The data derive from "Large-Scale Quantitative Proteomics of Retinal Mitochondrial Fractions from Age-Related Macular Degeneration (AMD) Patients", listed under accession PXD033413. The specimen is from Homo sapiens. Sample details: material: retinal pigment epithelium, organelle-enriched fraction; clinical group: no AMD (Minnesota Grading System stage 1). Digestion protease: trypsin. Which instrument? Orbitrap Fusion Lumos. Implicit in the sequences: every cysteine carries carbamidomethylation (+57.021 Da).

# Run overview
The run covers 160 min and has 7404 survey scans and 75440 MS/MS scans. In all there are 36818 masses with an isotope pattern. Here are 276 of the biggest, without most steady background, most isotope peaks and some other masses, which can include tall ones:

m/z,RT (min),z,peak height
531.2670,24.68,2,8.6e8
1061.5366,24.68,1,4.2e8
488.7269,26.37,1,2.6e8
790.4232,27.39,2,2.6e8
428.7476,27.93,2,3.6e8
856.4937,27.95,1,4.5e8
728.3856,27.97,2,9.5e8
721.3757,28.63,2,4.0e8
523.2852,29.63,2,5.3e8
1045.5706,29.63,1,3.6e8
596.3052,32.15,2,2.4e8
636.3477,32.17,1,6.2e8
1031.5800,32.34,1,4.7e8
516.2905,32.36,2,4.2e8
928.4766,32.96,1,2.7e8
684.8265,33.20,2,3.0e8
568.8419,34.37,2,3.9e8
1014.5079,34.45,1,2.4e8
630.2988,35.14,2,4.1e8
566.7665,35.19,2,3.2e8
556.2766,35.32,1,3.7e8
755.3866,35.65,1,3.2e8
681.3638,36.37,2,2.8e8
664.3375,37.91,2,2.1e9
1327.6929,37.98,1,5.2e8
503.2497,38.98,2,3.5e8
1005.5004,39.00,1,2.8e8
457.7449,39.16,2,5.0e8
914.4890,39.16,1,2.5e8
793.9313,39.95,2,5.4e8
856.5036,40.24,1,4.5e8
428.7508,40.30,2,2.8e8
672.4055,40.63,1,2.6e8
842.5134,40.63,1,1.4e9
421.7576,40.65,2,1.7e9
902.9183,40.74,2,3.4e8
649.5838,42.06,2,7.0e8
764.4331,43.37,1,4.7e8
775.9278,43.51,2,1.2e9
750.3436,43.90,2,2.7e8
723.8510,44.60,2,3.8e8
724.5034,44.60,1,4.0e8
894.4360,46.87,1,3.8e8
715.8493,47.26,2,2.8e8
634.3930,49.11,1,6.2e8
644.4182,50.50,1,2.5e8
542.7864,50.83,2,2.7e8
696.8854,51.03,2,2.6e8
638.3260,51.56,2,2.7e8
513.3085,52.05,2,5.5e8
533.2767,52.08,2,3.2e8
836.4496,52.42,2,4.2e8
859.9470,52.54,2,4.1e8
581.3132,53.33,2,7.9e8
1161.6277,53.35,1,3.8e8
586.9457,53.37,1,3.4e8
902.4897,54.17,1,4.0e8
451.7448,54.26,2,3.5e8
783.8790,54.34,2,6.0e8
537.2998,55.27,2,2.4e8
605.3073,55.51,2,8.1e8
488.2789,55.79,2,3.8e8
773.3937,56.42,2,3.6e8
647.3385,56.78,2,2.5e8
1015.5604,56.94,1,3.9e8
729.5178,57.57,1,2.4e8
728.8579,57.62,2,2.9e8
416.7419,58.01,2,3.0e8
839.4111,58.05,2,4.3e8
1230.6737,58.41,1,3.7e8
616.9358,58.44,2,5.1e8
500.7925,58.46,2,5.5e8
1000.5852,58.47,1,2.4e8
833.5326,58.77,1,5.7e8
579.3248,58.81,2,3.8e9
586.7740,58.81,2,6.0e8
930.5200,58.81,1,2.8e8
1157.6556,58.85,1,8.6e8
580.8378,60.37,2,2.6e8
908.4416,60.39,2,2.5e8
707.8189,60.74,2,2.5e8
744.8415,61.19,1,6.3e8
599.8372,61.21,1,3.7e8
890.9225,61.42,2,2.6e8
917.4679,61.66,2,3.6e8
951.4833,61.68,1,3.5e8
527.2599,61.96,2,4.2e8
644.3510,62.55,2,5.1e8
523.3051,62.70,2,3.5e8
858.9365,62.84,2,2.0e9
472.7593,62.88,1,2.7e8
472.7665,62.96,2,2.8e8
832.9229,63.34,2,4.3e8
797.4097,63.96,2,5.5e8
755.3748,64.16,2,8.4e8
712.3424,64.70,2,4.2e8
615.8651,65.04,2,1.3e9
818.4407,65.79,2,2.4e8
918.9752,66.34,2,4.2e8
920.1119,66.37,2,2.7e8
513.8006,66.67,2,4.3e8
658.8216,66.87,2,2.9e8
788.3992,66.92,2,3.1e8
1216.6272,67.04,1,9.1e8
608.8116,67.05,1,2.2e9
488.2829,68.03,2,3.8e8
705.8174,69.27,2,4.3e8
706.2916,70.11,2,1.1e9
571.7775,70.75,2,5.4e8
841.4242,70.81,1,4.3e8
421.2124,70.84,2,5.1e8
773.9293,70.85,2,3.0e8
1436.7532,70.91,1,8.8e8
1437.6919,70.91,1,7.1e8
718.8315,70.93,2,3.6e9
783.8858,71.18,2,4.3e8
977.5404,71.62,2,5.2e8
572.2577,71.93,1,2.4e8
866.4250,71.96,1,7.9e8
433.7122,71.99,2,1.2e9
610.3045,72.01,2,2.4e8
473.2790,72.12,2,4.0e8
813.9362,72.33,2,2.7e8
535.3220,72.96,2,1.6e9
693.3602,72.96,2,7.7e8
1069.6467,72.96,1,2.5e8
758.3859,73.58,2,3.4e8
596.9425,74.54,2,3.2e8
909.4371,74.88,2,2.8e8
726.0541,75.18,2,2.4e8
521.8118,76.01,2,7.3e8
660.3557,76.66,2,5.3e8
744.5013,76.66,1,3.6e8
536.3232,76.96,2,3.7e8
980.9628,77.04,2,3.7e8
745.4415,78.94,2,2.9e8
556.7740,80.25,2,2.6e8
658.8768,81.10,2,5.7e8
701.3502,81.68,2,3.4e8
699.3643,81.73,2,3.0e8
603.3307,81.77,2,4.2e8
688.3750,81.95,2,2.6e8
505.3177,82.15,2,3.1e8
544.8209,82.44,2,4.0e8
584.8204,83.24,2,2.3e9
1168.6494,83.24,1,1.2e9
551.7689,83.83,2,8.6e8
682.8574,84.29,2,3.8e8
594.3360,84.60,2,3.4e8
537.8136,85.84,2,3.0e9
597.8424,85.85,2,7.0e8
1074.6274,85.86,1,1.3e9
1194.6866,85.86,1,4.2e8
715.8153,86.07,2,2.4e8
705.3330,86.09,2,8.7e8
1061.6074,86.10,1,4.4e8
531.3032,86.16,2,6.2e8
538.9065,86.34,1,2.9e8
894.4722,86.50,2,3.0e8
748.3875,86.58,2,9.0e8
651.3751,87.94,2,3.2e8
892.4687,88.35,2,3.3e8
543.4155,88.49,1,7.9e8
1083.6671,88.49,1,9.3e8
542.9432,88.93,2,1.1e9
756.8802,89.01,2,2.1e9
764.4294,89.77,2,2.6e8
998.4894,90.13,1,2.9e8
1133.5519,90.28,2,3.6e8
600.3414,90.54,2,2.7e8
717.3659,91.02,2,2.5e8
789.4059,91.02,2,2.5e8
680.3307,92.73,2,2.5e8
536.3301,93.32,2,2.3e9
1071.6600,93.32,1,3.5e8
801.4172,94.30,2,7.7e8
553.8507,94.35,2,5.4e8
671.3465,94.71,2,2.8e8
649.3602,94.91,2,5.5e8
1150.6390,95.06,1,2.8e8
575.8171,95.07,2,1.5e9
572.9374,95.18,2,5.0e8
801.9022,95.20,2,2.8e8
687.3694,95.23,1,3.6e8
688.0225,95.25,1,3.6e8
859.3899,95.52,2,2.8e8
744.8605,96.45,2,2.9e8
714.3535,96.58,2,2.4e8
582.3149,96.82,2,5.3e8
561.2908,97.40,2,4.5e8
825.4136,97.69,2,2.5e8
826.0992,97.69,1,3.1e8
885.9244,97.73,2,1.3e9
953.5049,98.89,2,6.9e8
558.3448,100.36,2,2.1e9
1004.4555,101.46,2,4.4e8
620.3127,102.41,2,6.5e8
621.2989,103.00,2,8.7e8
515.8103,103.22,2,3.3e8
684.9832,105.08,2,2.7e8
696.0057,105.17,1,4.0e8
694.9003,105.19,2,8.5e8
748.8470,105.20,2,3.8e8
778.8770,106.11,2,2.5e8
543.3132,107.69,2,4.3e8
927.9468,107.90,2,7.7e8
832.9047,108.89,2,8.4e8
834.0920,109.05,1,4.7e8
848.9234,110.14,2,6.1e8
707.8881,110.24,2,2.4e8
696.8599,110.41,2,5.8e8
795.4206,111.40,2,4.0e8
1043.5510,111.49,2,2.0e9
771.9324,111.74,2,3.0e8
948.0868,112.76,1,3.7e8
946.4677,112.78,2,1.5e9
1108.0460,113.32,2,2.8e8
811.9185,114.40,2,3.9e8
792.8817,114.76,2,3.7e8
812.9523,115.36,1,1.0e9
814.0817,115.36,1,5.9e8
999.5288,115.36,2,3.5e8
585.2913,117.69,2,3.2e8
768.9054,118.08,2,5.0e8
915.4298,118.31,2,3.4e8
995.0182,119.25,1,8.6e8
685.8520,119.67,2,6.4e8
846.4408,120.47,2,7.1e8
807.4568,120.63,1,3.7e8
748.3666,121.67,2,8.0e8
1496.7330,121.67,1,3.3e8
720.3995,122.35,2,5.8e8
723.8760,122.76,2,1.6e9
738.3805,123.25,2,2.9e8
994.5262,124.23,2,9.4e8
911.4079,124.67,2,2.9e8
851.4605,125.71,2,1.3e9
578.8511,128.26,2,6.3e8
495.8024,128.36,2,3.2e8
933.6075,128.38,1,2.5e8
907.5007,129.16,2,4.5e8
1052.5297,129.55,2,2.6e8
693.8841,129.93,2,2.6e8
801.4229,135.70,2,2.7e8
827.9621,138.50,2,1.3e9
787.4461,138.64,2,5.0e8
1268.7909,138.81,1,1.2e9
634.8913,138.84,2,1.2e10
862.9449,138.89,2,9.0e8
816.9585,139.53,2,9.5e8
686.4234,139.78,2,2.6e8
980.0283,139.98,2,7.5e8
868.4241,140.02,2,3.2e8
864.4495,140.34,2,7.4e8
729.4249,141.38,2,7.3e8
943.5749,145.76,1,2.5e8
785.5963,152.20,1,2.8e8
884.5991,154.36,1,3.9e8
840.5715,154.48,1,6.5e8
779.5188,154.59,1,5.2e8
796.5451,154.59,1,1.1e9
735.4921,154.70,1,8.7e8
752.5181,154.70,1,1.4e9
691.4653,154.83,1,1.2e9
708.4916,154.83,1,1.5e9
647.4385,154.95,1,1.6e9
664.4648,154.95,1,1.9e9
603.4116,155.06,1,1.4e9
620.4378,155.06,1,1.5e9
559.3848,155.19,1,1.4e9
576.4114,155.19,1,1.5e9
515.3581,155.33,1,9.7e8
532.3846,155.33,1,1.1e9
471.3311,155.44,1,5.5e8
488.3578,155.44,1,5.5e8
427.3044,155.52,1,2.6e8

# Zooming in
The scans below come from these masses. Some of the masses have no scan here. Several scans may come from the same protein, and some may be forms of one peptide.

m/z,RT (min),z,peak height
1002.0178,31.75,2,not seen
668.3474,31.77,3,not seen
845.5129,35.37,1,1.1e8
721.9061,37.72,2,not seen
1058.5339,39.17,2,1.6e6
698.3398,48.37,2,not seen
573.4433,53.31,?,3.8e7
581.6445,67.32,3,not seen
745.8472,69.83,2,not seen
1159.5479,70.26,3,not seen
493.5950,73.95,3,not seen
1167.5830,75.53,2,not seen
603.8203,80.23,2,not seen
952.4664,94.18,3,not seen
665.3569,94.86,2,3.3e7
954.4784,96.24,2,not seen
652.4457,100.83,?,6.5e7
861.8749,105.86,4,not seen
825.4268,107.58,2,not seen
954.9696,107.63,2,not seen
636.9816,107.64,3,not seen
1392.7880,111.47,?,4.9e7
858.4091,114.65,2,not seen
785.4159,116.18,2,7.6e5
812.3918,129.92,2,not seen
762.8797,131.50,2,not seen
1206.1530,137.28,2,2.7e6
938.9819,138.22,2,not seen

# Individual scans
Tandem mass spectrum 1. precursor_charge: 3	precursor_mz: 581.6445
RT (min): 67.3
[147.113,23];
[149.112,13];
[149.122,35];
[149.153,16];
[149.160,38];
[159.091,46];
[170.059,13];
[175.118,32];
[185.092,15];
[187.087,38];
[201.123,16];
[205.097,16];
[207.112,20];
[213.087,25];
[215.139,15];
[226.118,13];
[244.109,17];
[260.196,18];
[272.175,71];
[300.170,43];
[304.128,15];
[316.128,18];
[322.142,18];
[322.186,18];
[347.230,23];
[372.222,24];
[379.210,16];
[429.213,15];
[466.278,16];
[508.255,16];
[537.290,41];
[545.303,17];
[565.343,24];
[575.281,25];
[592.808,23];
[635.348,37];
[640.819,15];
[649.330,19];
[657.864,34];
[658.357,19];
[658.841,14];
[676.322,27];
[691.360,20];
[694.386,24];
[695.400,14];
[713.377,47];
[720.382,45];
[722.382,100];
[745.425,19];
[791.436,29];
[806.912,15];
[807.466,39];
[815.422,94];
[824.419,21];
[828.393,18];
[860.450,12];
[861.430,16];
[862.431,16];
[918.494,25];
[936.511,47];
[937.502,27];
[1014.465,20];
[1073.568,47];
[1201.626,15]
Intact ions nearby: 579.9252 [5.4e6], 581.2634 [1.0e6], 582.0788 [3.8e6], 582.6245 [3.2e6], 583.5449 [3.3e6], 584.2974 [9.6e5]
Assignment: LWELQHEIEVYRK 0.99
From: Fatty-acid amide hydrolase 1 (FAAH, O00519)
Matched peaks:
147.113	y1
466.278	y3
565.343	y4
694.386	y5
807.466	y6
936.511	y7
1073.568	y8
537.290	y8^2
1201.626	y9
657.864	y10^2
722.382	y11^2
815.422	y12^2
300.170	b2
429.213	b3
918.494	y7-18
592.808	y9-17^2
713.377	y11-18^2
806.912	y12-17^2
272.175	a2
316.128	int. WE
379.210	int. LQH
159.091	immonium W

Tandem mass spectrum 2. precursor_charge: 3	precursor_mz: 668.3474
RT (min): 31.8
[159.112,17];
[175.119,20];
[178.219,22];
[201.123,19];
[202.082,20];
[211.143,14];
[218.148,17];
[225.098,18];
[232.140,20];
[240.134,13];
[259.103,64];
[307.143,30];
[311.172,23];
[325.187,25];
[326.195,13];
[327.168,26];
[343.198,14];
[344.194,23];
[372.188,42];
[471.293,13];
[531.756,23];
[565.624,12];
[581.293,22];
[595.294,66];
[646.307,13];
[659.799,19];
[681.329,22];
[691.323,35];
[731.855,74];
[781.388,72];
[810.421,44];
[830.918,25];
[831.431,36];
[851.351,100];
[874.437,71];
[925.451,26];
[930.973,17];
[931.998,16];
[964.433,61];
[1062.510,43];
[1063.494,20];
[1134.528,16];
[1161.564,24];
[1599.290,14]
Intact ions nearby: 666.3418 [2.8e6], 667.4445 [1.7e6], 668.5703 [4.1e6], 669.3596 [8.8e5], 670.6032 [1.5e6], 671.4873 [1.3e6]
Assignment: AAISVVTAEVHDSKPHEGR 0.99
From: Tyrosine-protein kinase Mer (MERTK, Q12866)
Matched peaks:
175.119	y1
232.140	y2
595.294	y5
810.421	y7
925.451	y8
1062.510	y9
531.756	y9^2
1161.564	y10
581.293	y10^2
681.329	y12^2
731.855	y13^2
781.388	y14^2
830.918	y15^2
874.437	y16^2
930.973	y17^2
343.198	b4
325.187	b4-18
201.123	int. IS
Likely co-fragmented peptide: SNGLICGGNGVCK (2+), giving b2 202.082, b3 259.103, y2 307.143, b4 372.188, y7 691.323, y8 851.351, y9 964.433

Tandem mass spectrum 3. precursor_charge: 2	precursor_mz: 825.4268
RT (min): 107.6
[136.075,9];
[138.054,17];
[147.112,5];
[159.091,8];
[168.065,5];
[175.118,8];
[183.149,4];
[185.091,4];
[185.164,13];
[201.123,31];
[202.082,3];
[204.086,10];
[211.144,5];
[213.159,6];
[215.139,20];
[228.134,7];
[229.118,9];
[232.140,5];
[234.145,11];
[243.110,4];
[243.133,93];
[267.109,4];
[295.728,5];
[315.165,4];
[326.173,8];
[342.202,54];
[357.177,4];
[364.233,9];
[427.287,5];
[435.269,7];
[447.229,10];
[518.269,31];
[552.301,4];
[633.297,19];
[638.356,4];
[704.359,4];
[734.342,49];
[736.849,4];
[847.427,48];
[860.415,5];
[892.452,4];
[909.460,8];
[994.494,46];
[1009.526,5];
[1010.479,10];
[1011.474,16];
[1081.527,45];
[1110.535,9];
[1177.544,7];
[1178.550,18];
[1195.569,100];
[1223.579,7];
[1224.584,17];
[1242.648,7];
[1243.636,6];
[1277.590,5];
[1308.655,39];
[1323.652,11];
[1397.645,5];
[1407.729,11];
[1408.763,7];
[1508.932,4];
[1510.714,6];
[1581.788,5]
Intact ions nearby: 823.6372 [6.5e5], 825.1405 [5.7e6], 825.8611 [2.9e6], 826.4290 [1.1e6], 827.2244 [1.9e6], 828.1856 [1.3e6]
Assignment: LEVINSFLTDASQGR 0.99
From: Protein LRATD2 (LRATD2, Q96KN1)
Matched peaks:
175.118	y1
232.140	y2
447.229	y4
518.269	y5
633.297	y6
734.342	y7
847.427	y8
994.494	y9
1081.527	y10
1195.569	y11
1308.655	y12
1407.729	y13
704.359	y13^2
243.133	b2
342.202	b3
1178.550	y11-17
552.301	b5-17
638.356	b6-18
215.139	a2
185.164	int. VI-28
201.123	int. EV-28
202.082	int. NS
213.159	int. VI
228.134	int. IN
229.118	int. EV
315.165	int. INS

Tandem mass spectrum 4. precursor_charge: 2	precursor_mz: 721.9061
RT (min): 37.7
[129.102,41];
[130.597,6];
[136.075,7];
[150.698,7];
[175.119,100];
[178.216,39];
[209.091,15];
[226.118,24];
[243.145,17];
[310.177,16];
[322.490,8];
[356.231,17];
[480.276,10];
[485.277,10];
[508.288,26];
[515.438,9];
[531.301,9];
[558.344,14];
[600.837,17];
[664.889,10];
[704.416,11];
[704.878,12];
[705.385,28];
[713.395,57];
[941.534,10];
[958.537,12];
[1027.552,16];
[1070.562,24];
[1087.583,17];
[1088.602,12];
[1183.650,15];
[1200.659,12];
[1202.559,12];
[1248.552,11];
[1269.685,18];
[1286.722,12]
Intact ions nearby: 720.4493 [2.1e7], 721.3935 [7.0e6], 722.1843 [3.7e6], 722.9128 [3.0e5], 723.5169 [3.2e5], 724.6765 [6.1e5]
Assignment: NKLEASIENLRR 0.99
From: Ras GTPase-activating-like protein IQGAP2 (IQGAP2, Q13576)
Matched peaks:
175.119	y1
558.344	y4
958.537	y8
1087.583	y9
1200.659	y10
600.837	y10^2
664.889	y11^2
243.145	b2
356.231	b3
485.277	b4
941.534	y8-17
1070.562	y9-17
1183.650	y10-17
226.118	b2-17
713.395	p-17^2

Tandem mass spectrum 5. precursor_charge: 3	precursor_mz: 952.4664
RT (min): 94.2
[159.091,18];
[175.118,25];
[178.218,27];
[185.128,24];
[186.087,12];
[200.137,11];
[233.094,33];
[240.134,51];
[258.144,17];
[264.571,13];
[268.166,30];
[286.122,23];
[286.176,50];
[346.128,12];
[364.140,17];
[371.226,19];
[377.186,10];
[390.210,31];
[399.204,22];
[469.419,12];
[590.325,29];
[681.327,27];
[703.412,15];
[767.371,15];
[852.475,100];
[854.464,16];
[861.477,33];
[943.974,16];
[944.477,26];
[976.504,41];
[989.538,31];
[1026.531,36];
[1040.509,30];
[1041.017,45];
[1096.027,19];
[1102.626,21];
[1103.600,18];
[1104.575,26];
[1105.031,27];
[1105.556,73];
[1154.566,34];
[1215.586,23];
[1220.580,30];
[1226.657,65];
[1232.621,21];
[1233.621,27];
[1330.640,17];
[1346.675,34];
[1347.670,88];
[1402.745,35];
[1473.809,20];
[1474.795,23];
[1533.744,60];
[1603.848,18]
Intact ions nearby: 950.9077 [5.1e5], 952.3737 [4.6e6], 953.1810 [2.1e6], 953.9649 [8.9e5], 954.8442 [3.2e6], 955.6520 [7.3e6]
Assignment: LATMMVQGQ[+0.9840]EYEAGGSVIHPLNLHMK 0.45 or LATMMVQ[+0.9840]GQEYEAGGSVIHPLNLHMK 0.35 or something else 0.20
From: Prenylcysteine oxidase 1 (PCYOX1, Q9UHG3), if the peptide is right
Matched peaks for the first candidate:
852.475	y7
989.538	y8
1102.626	y9
1402.745	y13
1473.809	y14
1041.017	y19^2
1105.031	y20^2
1154.566	y21^2
185.128	b2
286.176	b3
1096.027	y20-18^2
268.166	b3-18
399.204	b4-18
186.087	int. AGG

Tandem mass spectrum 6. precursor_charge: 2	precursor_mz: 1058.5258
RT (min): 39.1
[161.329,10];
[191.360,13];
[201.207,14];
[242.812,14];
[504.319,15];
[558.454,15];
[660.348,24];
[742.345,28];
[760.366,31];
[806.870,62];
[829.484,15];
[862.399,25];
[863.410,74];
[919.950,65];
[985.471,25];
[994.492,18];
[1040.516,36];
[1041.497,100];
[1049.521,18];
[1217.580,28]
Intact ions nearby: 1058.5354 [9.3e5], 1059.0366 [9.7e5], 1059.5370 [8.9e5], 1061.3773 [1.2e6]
Assignment: KRPYDSDNLQHEELLMK 0.99
From: ELMO domain-containing protein 2 (ELMOD2, Q8IZ81)
Matched peaks:
504.319	y4
660.348	b5
862.399	b7
1217.580	b10
742.345	b12^2
806.870	b13^2
863.410	b14^2
919.950	b15^2
985.471	b16^2
1049.521	p-18^2

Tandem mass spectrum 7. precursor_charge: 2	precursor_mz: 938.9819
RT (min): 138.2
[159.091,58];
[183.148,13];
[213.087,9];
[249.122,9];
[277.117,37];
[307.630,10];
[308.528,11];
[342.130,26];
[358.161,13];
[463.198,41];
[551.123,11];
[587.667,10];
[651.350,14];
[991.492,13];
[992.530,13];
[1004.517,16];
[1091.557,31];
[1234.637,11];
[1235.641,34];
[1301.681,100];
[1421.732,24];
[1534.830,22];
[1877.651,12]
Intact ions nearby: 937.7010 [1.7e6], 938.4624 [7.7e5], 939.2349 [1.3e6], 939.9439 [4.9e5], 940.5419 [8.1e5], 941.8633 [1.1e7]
Assignment: FEWLPISSWNQQITK 0.90
From: Ubiquitin carboxyl-terminal hydrolase 40 (USP40, Q9NVE5)
Matched peaks:
1004.517	y8
1091.557	y9
1301.681	y11
651.350	y11^2
277.117	b2
463.198	b3
249.122	a2
159.091	immonium W

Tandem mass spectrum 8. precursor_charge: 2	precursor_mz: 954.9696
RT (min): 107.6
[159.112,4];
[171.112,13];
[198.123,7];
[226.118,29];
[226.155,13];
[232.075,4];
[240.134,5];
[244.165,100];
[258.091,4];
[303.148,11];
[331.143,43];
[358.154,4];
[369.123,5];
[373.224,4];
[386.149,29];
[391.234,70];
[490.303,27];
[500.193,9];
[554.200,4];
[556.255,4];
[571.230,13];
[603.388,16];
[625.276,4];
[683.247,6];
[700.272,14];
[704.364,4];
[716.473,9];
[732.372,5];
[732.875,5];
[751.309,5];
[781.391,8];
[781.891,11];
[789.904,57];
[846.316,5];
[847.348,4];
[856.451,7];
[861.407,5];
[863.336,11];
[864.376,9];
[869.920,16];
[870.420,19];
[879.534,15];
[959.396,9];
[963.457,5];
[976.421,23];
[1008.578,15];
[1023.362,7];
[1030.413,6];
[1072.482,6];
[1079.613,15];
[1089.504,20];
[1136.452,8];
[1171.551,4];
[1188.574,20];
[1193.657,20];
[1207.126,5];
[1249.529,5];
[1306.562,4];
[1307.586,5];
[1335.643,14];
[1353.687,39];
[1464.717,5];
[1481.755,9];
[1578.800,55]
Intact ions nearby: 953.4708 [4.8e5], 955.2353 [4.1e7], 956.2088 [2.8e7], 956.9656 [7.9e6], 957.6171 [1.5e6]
Assignment: VACPQCNAEYLIVFPK 0.99
From: E3 ubiquitin-protein ligase MARCHF5 (MARCHF5, Q9NX47)
Matched peaks:
244.165	y2
391.234	y3
490.303	y4
603.388	y5
716.473	y6
879.534	y7
1008.578	y8
1079.613	y9
1193.657	y10
1353.687	y11
1481.755	y12
1578.800	y13
789.904	y13^2
869.920	y14^2
171.112	b2
331.143	b3
556.255	b5
1030.413	b9
1306.562	b11
226.155	y2-18
373.224	y3-18
1464.717	y12-17
732.372	y12-18^2
781.391	y13-17^2
861.407	y14-17^2
303.148	a3
198.123	int. PQ-28
226.118	int. PQ
232.075	int. AC
258.091	int. CP
386.149	int. CPQ
500.193	int. PQCN
571.230	int. PQCNA
700.272	int. PQCNAE
732.875	y12-18^2 iso1
781.891	y13-17^2 iso1
870.420	y14^2 iso1

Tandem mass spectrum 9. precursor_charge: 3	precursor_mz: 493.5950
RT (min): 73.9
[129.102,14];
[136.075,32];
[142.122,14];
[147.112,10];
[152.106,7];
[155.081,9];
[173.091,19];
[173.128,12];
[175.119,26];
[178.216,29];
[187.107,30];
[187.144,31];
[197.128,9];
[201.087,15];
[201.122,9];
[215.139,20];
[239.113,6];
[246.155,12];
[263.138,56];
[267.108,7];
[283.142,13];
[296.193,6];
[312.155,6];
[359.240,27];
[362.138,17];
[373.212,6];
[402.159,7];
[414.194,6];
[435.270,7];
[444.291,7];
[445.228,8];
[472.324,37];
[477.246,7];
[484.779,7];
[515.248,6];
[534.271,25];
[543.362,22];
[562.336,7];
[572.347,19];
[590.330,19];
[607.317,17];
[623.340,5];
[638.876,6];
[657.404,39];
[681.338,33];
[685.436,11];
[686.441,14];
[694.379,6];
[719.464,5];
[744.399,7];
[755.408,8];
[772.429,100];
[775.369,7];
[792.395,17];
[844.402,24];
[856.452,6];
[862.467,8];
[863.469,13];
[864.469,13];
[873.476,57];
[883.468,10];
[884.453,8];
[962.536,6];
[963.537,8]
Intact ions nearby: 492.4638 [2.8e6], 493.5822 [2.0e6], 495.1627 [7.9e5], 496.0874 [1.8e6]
Assignment: KGSFGLPGQGDFLR 0.90
From: Membrane-associated phosphatidylinositol transfer protein 2 (PITPNM2, Q9BZ72)
Matched peaks:
175.119	y1
435.270	y3
607.317	y5
792.395	y7
445.228	y8^2
477.246	b5
590.330	b6
744.399	b8
775.369	y7-17
562.336	a6

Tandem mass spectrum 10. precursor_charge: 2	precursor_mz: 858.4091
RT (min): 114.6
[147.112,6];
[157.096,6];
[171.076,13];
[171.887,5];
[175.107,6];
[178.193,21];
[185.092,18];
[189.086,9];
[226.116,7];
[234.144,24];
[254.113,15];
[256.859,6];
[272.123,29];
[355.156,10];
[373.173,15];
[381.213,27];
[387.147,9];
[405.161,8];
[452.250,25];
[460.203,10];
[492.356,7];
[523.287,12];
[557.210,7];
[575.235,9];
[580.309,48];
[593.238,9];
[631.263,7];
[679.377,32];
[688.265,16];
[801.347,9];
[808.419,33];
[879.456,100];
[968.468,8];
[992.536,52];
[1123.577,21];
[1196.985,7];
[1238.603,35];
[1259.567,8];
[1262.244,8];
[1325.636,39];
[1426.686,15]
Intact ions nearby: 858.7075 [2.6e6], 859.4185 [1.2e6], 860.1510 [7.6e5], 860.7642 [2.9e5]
Assignment: STTTSDMIAEVGAAFSK 0.99
From: ATP-dependent (S)-NAD(P)H-hydrate dehydratase (NAXD, Q8IW45)
Matched peaks:
147.112	y1
234.144	y2
381.213	y3
452.250	y4
523.287	y5
580.309	y6
679.377	y7
808.419	y8
879.456	y9
992.536	y10
1123.577	y11
1238.603	y12
1325.636	y13
1426.686	y14
189.086	b2
593.238	b6
171.076	b2-18
272.123	b3-18
373.173	b4-18
460.203	b5-18
575.235	b6-18
157.096	int. VG
405.161	int. TTSD

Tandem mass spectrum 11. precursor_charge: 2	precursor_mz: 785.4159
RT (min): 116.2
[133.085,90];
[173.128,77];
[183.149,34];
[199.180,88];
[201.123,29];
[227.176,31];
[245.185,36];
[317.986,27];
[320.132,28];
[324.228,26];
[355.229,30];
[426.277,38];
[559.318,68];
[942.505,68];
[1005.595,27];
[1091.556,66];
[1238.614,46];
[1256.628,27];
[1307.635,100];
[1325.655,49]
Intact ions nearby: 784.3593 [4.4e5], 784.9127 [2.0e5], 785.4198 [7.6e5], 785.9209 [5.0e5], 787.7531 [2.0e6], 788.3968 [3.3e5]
Assignment: LIQAIDHNEGFSLI 0.90
From: Probable E3 ubiquitin-protein ligase HERC4 (HERC4, Q5GLZ8)
Matched peaks:
245.185	y2
227.176	b2
355.229	b3
426.277	b4
1091.556	b10
1238.614	b11
1325.655	b12
1307.635	b12-18
199.180	a2
173.128	int. SL-28
201.123	int. SL

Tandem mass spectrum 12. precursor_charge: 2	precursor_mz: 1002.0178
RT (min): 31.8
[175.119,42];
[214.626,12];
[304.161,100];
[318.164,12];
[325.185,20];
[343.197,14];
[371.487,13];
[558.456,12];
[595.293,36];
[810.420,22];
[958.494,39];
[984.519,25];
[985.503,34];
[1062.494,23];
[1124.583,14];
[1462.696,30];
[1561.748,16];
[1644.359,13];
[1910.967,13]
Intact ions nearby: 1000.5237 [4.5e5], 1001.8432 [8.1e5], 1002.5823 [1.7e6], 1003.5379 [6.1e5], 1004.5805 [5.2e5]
Same neutral mass as scan 2, at another charge and at about the same time. Shared peaks include scan 2's b4, y1, y5 and y7.
Assignment: AAISVVTAEVHDSKPHEGR 0.90
From: Tyrosine-protein kinase Mer (MERTK, Q12866)
Matched peaks:
175.119	y1
595.293	y5
810.420	y7
1462.696	y13
343.197	b4
325.185	b4-18

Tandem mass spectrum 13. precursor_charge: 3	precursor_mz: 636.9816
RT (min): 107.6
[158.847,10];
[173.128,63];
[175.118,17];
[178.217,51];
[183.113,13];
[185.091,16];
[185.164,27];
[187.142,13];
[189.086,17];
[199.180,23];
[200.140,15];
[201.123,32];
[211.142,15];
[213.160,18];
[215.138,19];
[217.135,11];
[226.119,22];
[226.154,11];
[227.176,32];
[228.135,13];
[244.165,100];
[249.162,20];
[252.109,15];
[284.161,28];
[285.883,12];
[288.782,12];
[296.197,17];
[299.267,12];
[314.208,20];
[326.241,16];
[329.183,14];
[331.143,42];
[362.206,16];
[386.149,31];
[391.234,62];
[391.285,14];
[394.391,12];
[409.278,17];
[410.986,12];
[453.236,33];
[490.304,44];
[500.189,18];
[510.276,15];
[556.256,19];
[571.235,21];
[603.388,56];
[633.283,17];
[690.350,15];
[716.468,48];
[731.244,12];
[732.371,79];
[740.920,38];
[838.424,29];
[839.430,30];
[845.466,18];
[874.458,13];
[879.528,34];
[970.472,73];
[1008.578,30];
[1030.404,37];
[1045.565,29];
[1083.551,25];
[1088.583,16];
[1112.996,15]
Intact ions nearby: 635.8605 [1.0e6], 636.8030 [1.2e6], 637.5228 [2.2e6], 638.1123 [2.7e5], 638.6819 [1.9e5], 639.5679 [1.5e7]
The same neutral mass as scan 8, at another charge and at about the same time. Recurring here: scan 8's b9, y2, y3, y4, y5, y6, y7 and y8.
Assignment: VACPQCNAEYLIVFPK 0.99
From: E3 ubiquitin-protein ligase MARCHF5 (MARCHF5, Q9NX47)
Matched peaks:
244.165	y2
391.234	y3
490.304	y4
603.388	y5
716.468	y6
879.528	y7
1008.578	y8
331.143	b3
556.256	b5
1030.404	b9
226.154	y2-18
732.371	y12-18^2
326.241	int. LIV
386.149	int. CPQ
500.189	int. PQCN

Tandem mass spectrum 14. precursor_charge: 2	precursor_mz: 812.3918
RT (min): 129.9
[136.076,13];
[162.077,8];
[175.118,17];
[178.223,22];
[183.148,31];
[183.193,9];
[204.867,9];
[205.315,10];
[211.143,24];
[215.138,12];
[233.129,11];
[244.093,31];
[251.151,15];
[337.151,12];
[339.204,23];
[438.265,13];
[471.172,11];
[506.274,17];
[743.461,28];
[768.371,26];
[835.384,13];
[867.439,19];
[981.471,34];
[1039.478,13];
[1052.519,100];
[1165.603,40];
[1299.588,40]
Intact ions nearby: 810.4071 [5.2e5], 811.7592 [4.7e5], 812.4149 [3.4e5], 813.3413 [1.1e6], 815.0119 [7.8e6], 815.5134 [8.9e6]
Assignment: GDANTIANVFDTVMR 0.99
From: Membrane-associated phosphatidylinositol transfer protein 2 (PITPNM2, Q9BZ72)
Matched peaks:
175.118	y1
506.274	y4
768.371	y6
867.439	y7
1052.519	y9
1165.603	y10
244.093	b3
215.138	int. TI

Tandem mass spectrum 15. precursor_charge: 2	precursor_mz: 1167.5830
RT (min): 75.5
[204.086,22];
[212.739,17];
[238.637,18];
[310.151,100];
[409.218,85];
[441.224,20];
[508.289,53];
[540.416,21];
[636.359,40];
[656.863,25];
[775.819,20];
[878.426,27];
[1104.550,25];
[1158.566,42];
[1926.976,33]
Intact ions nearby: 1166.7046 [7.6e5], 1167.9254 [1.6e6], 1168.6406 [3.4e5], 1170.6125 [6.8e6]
Assignment: ATHVVQSEVDKYVDDIMKEK 0.90
From: ELMO domain-containing protein 2 (ELMOD2, Q8IZ81)
Matched peaks:
878.426	y7
310.151	b3
409.218	b4
508.289	b5
1158.566	p-18^2

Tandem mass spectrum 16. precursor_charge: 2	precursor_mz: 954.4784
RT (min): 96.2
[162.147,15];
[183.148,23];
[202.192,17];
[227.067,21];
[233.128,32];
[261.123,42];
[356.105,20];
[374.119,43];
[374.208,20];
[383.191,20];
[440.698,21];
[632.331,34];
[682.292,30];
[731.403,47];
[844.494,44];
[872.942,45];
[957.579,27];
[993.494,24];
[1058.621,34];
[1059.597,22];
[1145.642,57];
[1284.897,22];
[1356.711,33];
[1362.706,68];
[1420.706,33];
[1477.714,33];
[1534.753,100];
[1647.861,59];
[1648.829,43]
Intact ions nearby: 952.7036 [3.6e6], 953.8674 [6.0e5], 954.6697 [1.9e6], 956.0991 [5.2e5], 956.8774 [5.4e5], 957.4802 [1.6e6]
Assignment: YPLGDGCSTLLVETVQR 0.99
From: a variant or close relative of Membrane-associated phosphatidylinositol transfer protein 2 (PITPNM2, Q9BZ72)
Matched peaks:
632.331	y5
731.403	y6
844.494	y7
957.579	y8
1058.621	y9
1145.642	y10
1362.706	y12
1477.714	y13
1534.753	y14
1647.861	y15
872.942	y16^2
261.123	b2
374.208	b3
233.128	a2
383.191	int. PLGD

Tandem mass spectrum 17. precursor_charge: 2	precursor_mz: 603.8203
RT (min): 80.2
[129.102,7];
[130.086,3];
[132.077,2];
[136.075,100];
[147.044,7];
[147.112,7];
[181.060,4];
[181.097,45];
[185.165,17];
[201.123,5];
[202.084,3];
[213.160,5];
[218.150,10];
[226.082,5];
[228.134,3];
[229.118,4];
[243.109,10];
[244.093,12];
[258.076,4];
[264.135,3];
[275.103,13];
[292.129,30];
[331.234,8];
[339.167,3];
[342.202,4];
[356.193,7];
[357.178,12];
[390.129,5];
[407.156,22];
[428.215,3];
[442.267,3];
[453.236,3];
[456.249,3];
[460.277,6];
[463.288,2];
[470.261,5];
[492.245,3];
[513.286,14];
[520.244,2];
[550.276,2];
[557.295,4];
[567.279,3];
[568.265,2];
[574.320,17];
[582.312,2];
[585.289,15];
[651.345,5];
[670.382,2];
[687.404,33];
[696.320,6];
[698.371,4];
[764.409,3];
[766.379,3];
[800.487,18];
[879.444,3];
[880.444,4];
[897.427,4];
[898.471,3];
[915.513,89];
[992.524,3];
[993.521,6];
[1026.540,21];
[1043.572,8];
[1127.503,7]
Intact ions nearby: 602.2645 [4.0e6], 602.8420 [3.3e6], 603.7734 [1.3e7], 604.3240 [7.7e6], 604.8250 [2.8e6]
Assignment: YQDILNEIAK 0.99
From: Ras GTPase-activating-like protein IQGAP2 (IQGAP2, Q13576)
Matched peaks:
147.112	y1
218.150	y2
331.234	y3
460.277	y4
574.320	y5
687.404	y6
800.487	y7
915.513	y8
1043.572	y9
292.129	b2
407.156	b3
520.244	b4
129.102	y1-18
130.086	y1-17
201.123	y2-17
442.267	y4-18
557.295	y5-17
670.382	y6-17
1026.540	y9-17
513.286	y9-18^2
275.103	b2-17
390.129	b3-17
264.135	a2
492.245	a4
228.134	int. LN
229.118	int. DI
244.093	int. QD
342.202	int. DIL
357.178	int. QDI
428.215	int. NEIA
470.261	int. QDIL
136.075	immonium Y

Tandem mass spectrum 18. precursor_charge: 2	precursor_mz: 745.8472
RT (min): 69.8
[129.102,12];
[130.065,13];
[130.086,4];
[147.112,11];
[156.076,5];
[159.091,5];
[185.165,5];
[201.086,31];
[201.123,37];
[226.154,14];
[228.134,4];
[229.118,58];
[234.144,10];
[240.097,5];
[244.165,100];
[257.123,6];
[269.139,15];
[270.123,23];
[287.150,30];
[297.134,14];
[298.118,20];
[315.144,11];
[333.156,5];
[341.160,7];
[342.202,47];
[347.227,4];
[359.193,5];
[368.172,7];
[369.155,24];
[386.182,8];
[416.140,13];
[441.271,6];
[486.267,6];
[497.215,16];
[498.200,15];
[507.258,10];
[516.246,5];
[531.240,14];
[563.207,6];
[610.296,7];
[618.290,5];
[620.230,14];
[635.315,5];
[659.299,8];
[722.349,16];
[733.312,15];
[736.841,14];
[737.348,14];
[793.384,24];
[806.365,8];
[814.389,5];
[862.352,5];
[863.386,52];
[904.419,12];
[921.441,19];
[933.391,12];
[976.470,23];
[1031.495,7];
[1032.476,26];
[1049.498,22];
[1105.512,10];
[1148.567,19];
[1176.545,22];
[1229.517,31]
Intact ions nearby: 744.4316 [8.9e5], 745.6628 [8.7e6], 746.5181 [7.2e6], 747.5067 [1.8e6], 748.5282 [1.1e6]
Assignment: QWAEIGFQGDDPK 0.99
From: ELMO domain-containing protein 2 (ELMOD2, Q8IZ81)
Matched peaks:
147.112	y1
244.165	y2
359.193	y3
531.240	y5
659.299	y6
806.365	y7
863.386	y8
976.470	y9
1105.512	y10
1176.545	y11
315.144	b2
386.182	b3
129.102	y1-18
130.086	y1-17
226.154	y2-18
297.134	b2-18
298.118	b2-17
368.172	b3-18
369.155	b3-17
497.215	b4-18
498.200	b4-17
610.296	b5-18
814.389	b7-18
1229.517	b11-18
287.150	a2
736.841	p-18^2
201.086	int. AE
333.156	int. GFQ
416.140	int. QGDD
159.091	immonium W
737.348	p-18^2 iso1

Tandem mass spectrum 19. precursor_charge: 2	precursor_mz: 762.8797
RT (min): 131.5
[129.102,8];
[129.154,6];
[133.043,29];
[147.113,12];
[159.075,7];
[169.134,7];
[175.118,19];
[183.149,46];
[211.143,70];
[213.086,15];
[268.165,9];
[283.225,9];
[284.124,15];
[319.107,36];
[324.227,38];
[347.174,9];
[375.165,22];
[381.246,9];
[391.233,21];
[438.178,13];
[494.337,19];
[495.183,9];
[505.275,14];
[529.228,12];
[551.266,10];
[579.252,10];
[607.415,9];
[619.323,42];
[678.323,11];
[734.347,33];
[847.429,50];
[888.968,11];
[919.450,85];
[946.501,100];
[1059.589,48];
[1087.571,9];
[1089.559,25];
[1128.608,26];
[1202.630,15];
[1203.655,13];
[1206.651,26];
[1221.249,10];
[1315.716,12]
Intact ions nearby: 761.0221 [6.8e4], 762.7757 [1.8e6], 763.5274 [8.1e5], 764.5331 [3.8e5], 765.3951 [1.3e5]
Assignment: TGCFIVIDAMLER 0.99
From: Receptor-type tyrosine-protein phosphatase S (PTPRS, Q13332) (or a close relative)
Matched peaks:
175.118	y1
619.323	y5
734.347	y6
847.429	y7
946.501	y8
1059.589	y9
1206.651	y10
159.075	b2
319.107	b3
579.252	b5
678.323	b6
551.266	a5
133.043	immonium C(cam)

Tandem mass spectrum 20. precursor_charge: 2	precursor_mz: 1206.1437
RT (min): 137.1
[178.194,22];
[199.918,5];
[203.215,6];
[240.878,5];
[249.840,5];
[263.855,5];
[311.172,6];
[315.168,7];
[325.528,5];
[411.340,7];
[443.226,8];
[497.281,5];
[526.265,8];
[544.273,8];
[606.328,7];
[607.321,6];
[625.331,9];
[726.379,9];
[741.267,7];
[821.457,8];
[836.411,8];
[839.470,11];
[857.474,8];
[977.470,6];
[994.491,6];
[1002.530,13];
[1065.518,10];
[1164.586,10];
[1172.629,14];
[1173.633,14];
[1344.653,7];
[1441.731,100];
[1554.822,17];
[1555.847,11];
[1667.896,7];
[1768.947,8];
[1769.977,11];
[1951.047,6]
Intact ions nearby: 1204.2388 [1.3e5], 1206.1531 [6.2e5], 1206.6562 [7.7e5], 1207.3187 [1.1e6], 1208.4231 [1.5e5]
Assignment: TGGVQTVTLIPGDGIGPEISAAVMK 0.90
From: Isocitrate dehydrogenase [NAD] subunit alpha, mitochondrial (IDH3A, P50213)
Matched peaks:
606.328	y6
1002.530	y10
1172.629	y12
1441.731	y15
1554.822	y16
1667.896	y17
1768.947	y18
315.168	b4
443.226	b5
544.273	b6
857.474	b9
1951.047	y20-18
526.265	b6-18
625.331	b7-18
726.379	b8-18
839.470	b9-18
1173.633	y12 iso1

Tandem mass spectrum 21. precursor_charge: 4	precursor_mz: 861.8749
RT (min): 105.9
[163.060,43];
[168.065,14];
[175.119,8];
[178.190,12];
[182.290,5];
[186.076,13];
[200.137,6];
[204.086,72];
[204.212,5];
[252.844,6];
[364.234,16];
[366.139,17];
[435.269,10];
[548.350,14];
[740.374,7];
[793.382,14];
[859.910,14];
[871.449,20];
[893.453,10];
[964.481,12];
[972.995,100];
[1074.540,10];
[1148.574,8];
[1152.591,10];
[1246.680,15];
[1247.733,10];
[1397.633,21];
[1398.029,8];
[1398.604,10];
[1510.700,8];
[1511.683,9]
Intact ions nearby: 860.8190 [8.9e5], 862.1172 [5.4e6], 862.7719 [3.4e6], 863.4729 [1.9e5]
Assignment: LLHALGGDDFLGMLN[+1702.5813]R 0.90
From: Prenylcysteine oxidase 1 (PCYOX1, Q9UHG3)
Matched peaks:
175.119	y1
364.234	b3
435.269	b4
548.350	b5
1152.591	b11
168.065	HexNAc-2H2O oxonium
186.076	HexNAc-H2O oxonium
204.086	HexNAc oxonium
366.139	HexHexNAc oxonium
871.449	Y0^2
972.995	Y1^2
1074.540	Y2^2

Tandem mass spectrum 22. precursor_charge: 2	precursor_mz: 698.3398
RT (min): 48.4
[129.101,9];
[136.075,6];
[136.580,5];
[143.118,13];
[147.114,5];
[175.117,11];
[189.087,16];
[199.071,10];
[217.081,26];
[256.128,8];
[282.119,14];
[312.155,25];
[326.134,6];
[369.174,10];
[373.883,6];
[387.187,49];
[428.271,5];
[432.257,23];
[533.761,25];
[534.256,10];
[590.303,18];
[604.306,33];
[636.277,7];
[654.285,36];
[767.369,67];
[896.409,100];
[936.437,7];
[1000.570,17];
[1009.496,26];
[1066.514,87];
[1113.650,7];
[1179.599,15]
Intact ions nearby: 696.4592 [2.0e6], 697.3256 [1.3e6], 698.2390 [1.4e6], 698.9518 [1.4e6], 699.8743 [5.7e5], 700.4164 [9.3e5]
Assignment: DTLGIEYGDKER 0.99
From: Guanine nucleotide-binding protein G(o) subunit alpha (GNAO1, P09471)
Matched peaks:
175.117	y1
432.257	y3
604.306	y5
767.369	y6
896.409	y7
1009.496	y8
1066.514	y9
533.761	y9^2
1179.599	y10
590.303	y10^2
217.081	b2
387.187	b4
199.071	b2-18
312.155	b3-18
369.174	b4-18
189.087	a2
136.075	immonium Y

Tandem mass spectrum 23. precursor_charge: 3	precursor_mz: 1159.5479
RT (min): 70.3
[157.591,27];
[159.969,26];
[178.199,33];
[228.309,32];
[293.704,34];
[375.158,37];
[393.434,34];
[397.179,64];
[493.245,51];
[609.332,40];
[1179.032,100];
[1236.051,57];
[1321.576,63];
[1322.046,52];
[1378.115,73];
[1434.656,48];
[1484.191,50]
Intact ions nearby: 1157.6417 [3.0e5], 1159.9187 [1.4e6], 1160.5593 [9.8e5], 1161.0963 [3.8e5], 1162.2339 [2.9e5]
Assignment: NNPAIVIIGNNGQIHYDHQN[+0.9840]DGASQALASCQR 0.20 or NNPAIVIIGNN[+0.9840]GQIHYDHQNDGASQALASCQR 0.20 or something else 0.60
From: Protein ERGIC-53 (LMAN1, P49257), if the peptide is right
Matched peaks for the first candidate:
1179.032	y21^2
1236.051	y22^2
1321.576	y24^2
1378.115	y25^2
1434.656	y26^2
1484.191	y27^2
397.179	b4
609.332	b6
493.245	b5-17

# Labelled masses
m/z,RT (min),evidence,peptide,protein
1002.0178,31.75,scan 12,AAISVVTAEVHDSKPHEGR,MERTK
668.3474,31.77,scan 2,AAISVVTAEVHDSKPHEGR,MERTK
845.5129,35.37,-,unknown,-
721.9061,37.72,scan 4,NKLEASIENLRR,IQGAP2
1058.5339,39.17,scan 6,KRPYDSDNLQHEELLMK,ELMOD2
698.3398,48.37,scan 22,DTLGIEYGDKER,GNAO1
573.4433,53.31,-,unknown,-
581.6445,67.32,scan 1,LWELQHEIEVYRK,FAAH
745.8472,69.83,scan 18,QWAEIGFQGDDPK,ELMOD2
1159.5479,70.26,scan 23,NNPAIVIIGNNGQIHYDHQN[+0.9840]DGASQALASCQR (only a guess),"LMAN1, if the peptide is right"
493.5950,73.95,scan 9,KGSFGLPGQGDFLR,PITPNM2
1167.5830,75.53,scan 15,ATHVVQSEVDKYVDDIMKEK,ELMOD2
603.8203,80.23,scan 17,YQDILNEIAK,IQGAP2
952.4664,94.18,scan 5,LATMMVQGQ[+0.9840]EYEAGGSVIHPLNLHMK (only a guess),"PCYOX1, if the peptide is right"
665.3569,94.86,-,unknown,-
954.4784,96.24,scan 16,YPLGDGCSTLLVETVQR,a variant or close relative of PITPNM2
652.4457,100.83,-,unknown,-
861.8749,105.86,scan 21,LLHALGGDDFLGMLN[+1702.5813]R,PCYOX1
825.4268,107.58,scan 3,LEVINSFLTDASQGR,LRATD2
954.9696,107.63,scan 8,VACPQCNAEYLIVFPK,MARCHF5
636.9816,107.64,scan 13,VACPQCNAEYLIVFPK,MARCHF5
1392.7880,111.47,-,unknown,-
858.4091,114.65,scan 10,STTTSDMIAEVGAAFSK,NAXD
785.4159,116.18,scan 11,LIQAIDHNEGFSLI,HERC4
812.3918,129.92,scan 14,GDANTIANVFDTVMR,PITPNM2
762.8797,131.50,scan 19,TGCFIVIDAMLER,PTPRS (or a close relative)
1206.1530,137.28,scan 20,TGGVQTVTLIPGDGIGPEISAAVMK,IDH3A
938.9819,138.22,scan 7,FEWLPISSWNQQITK,USP40

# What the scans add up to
- Scans 4 and 17: 2 peptides of Ras GTPase-activating-like protein IQGAP2 (IQGAP2, Q13576). These scans cover residues 1042-1053 and 1393-1402 of its 1575 residues.
- Scans 6, 15 and 18: 3 peptides of ELMO domain-containing protein 2 (ELMOD2, Q8IZ81). These scans cover residues 62-81, 117-133 and 151-163 of its 293 residues.
- Scans 9, 14 and 16: 3 peptides of Membrane-associated phosphatidylinositol transfer protein 2 (PITPNM2, Q9BZ72) or of its close relatives.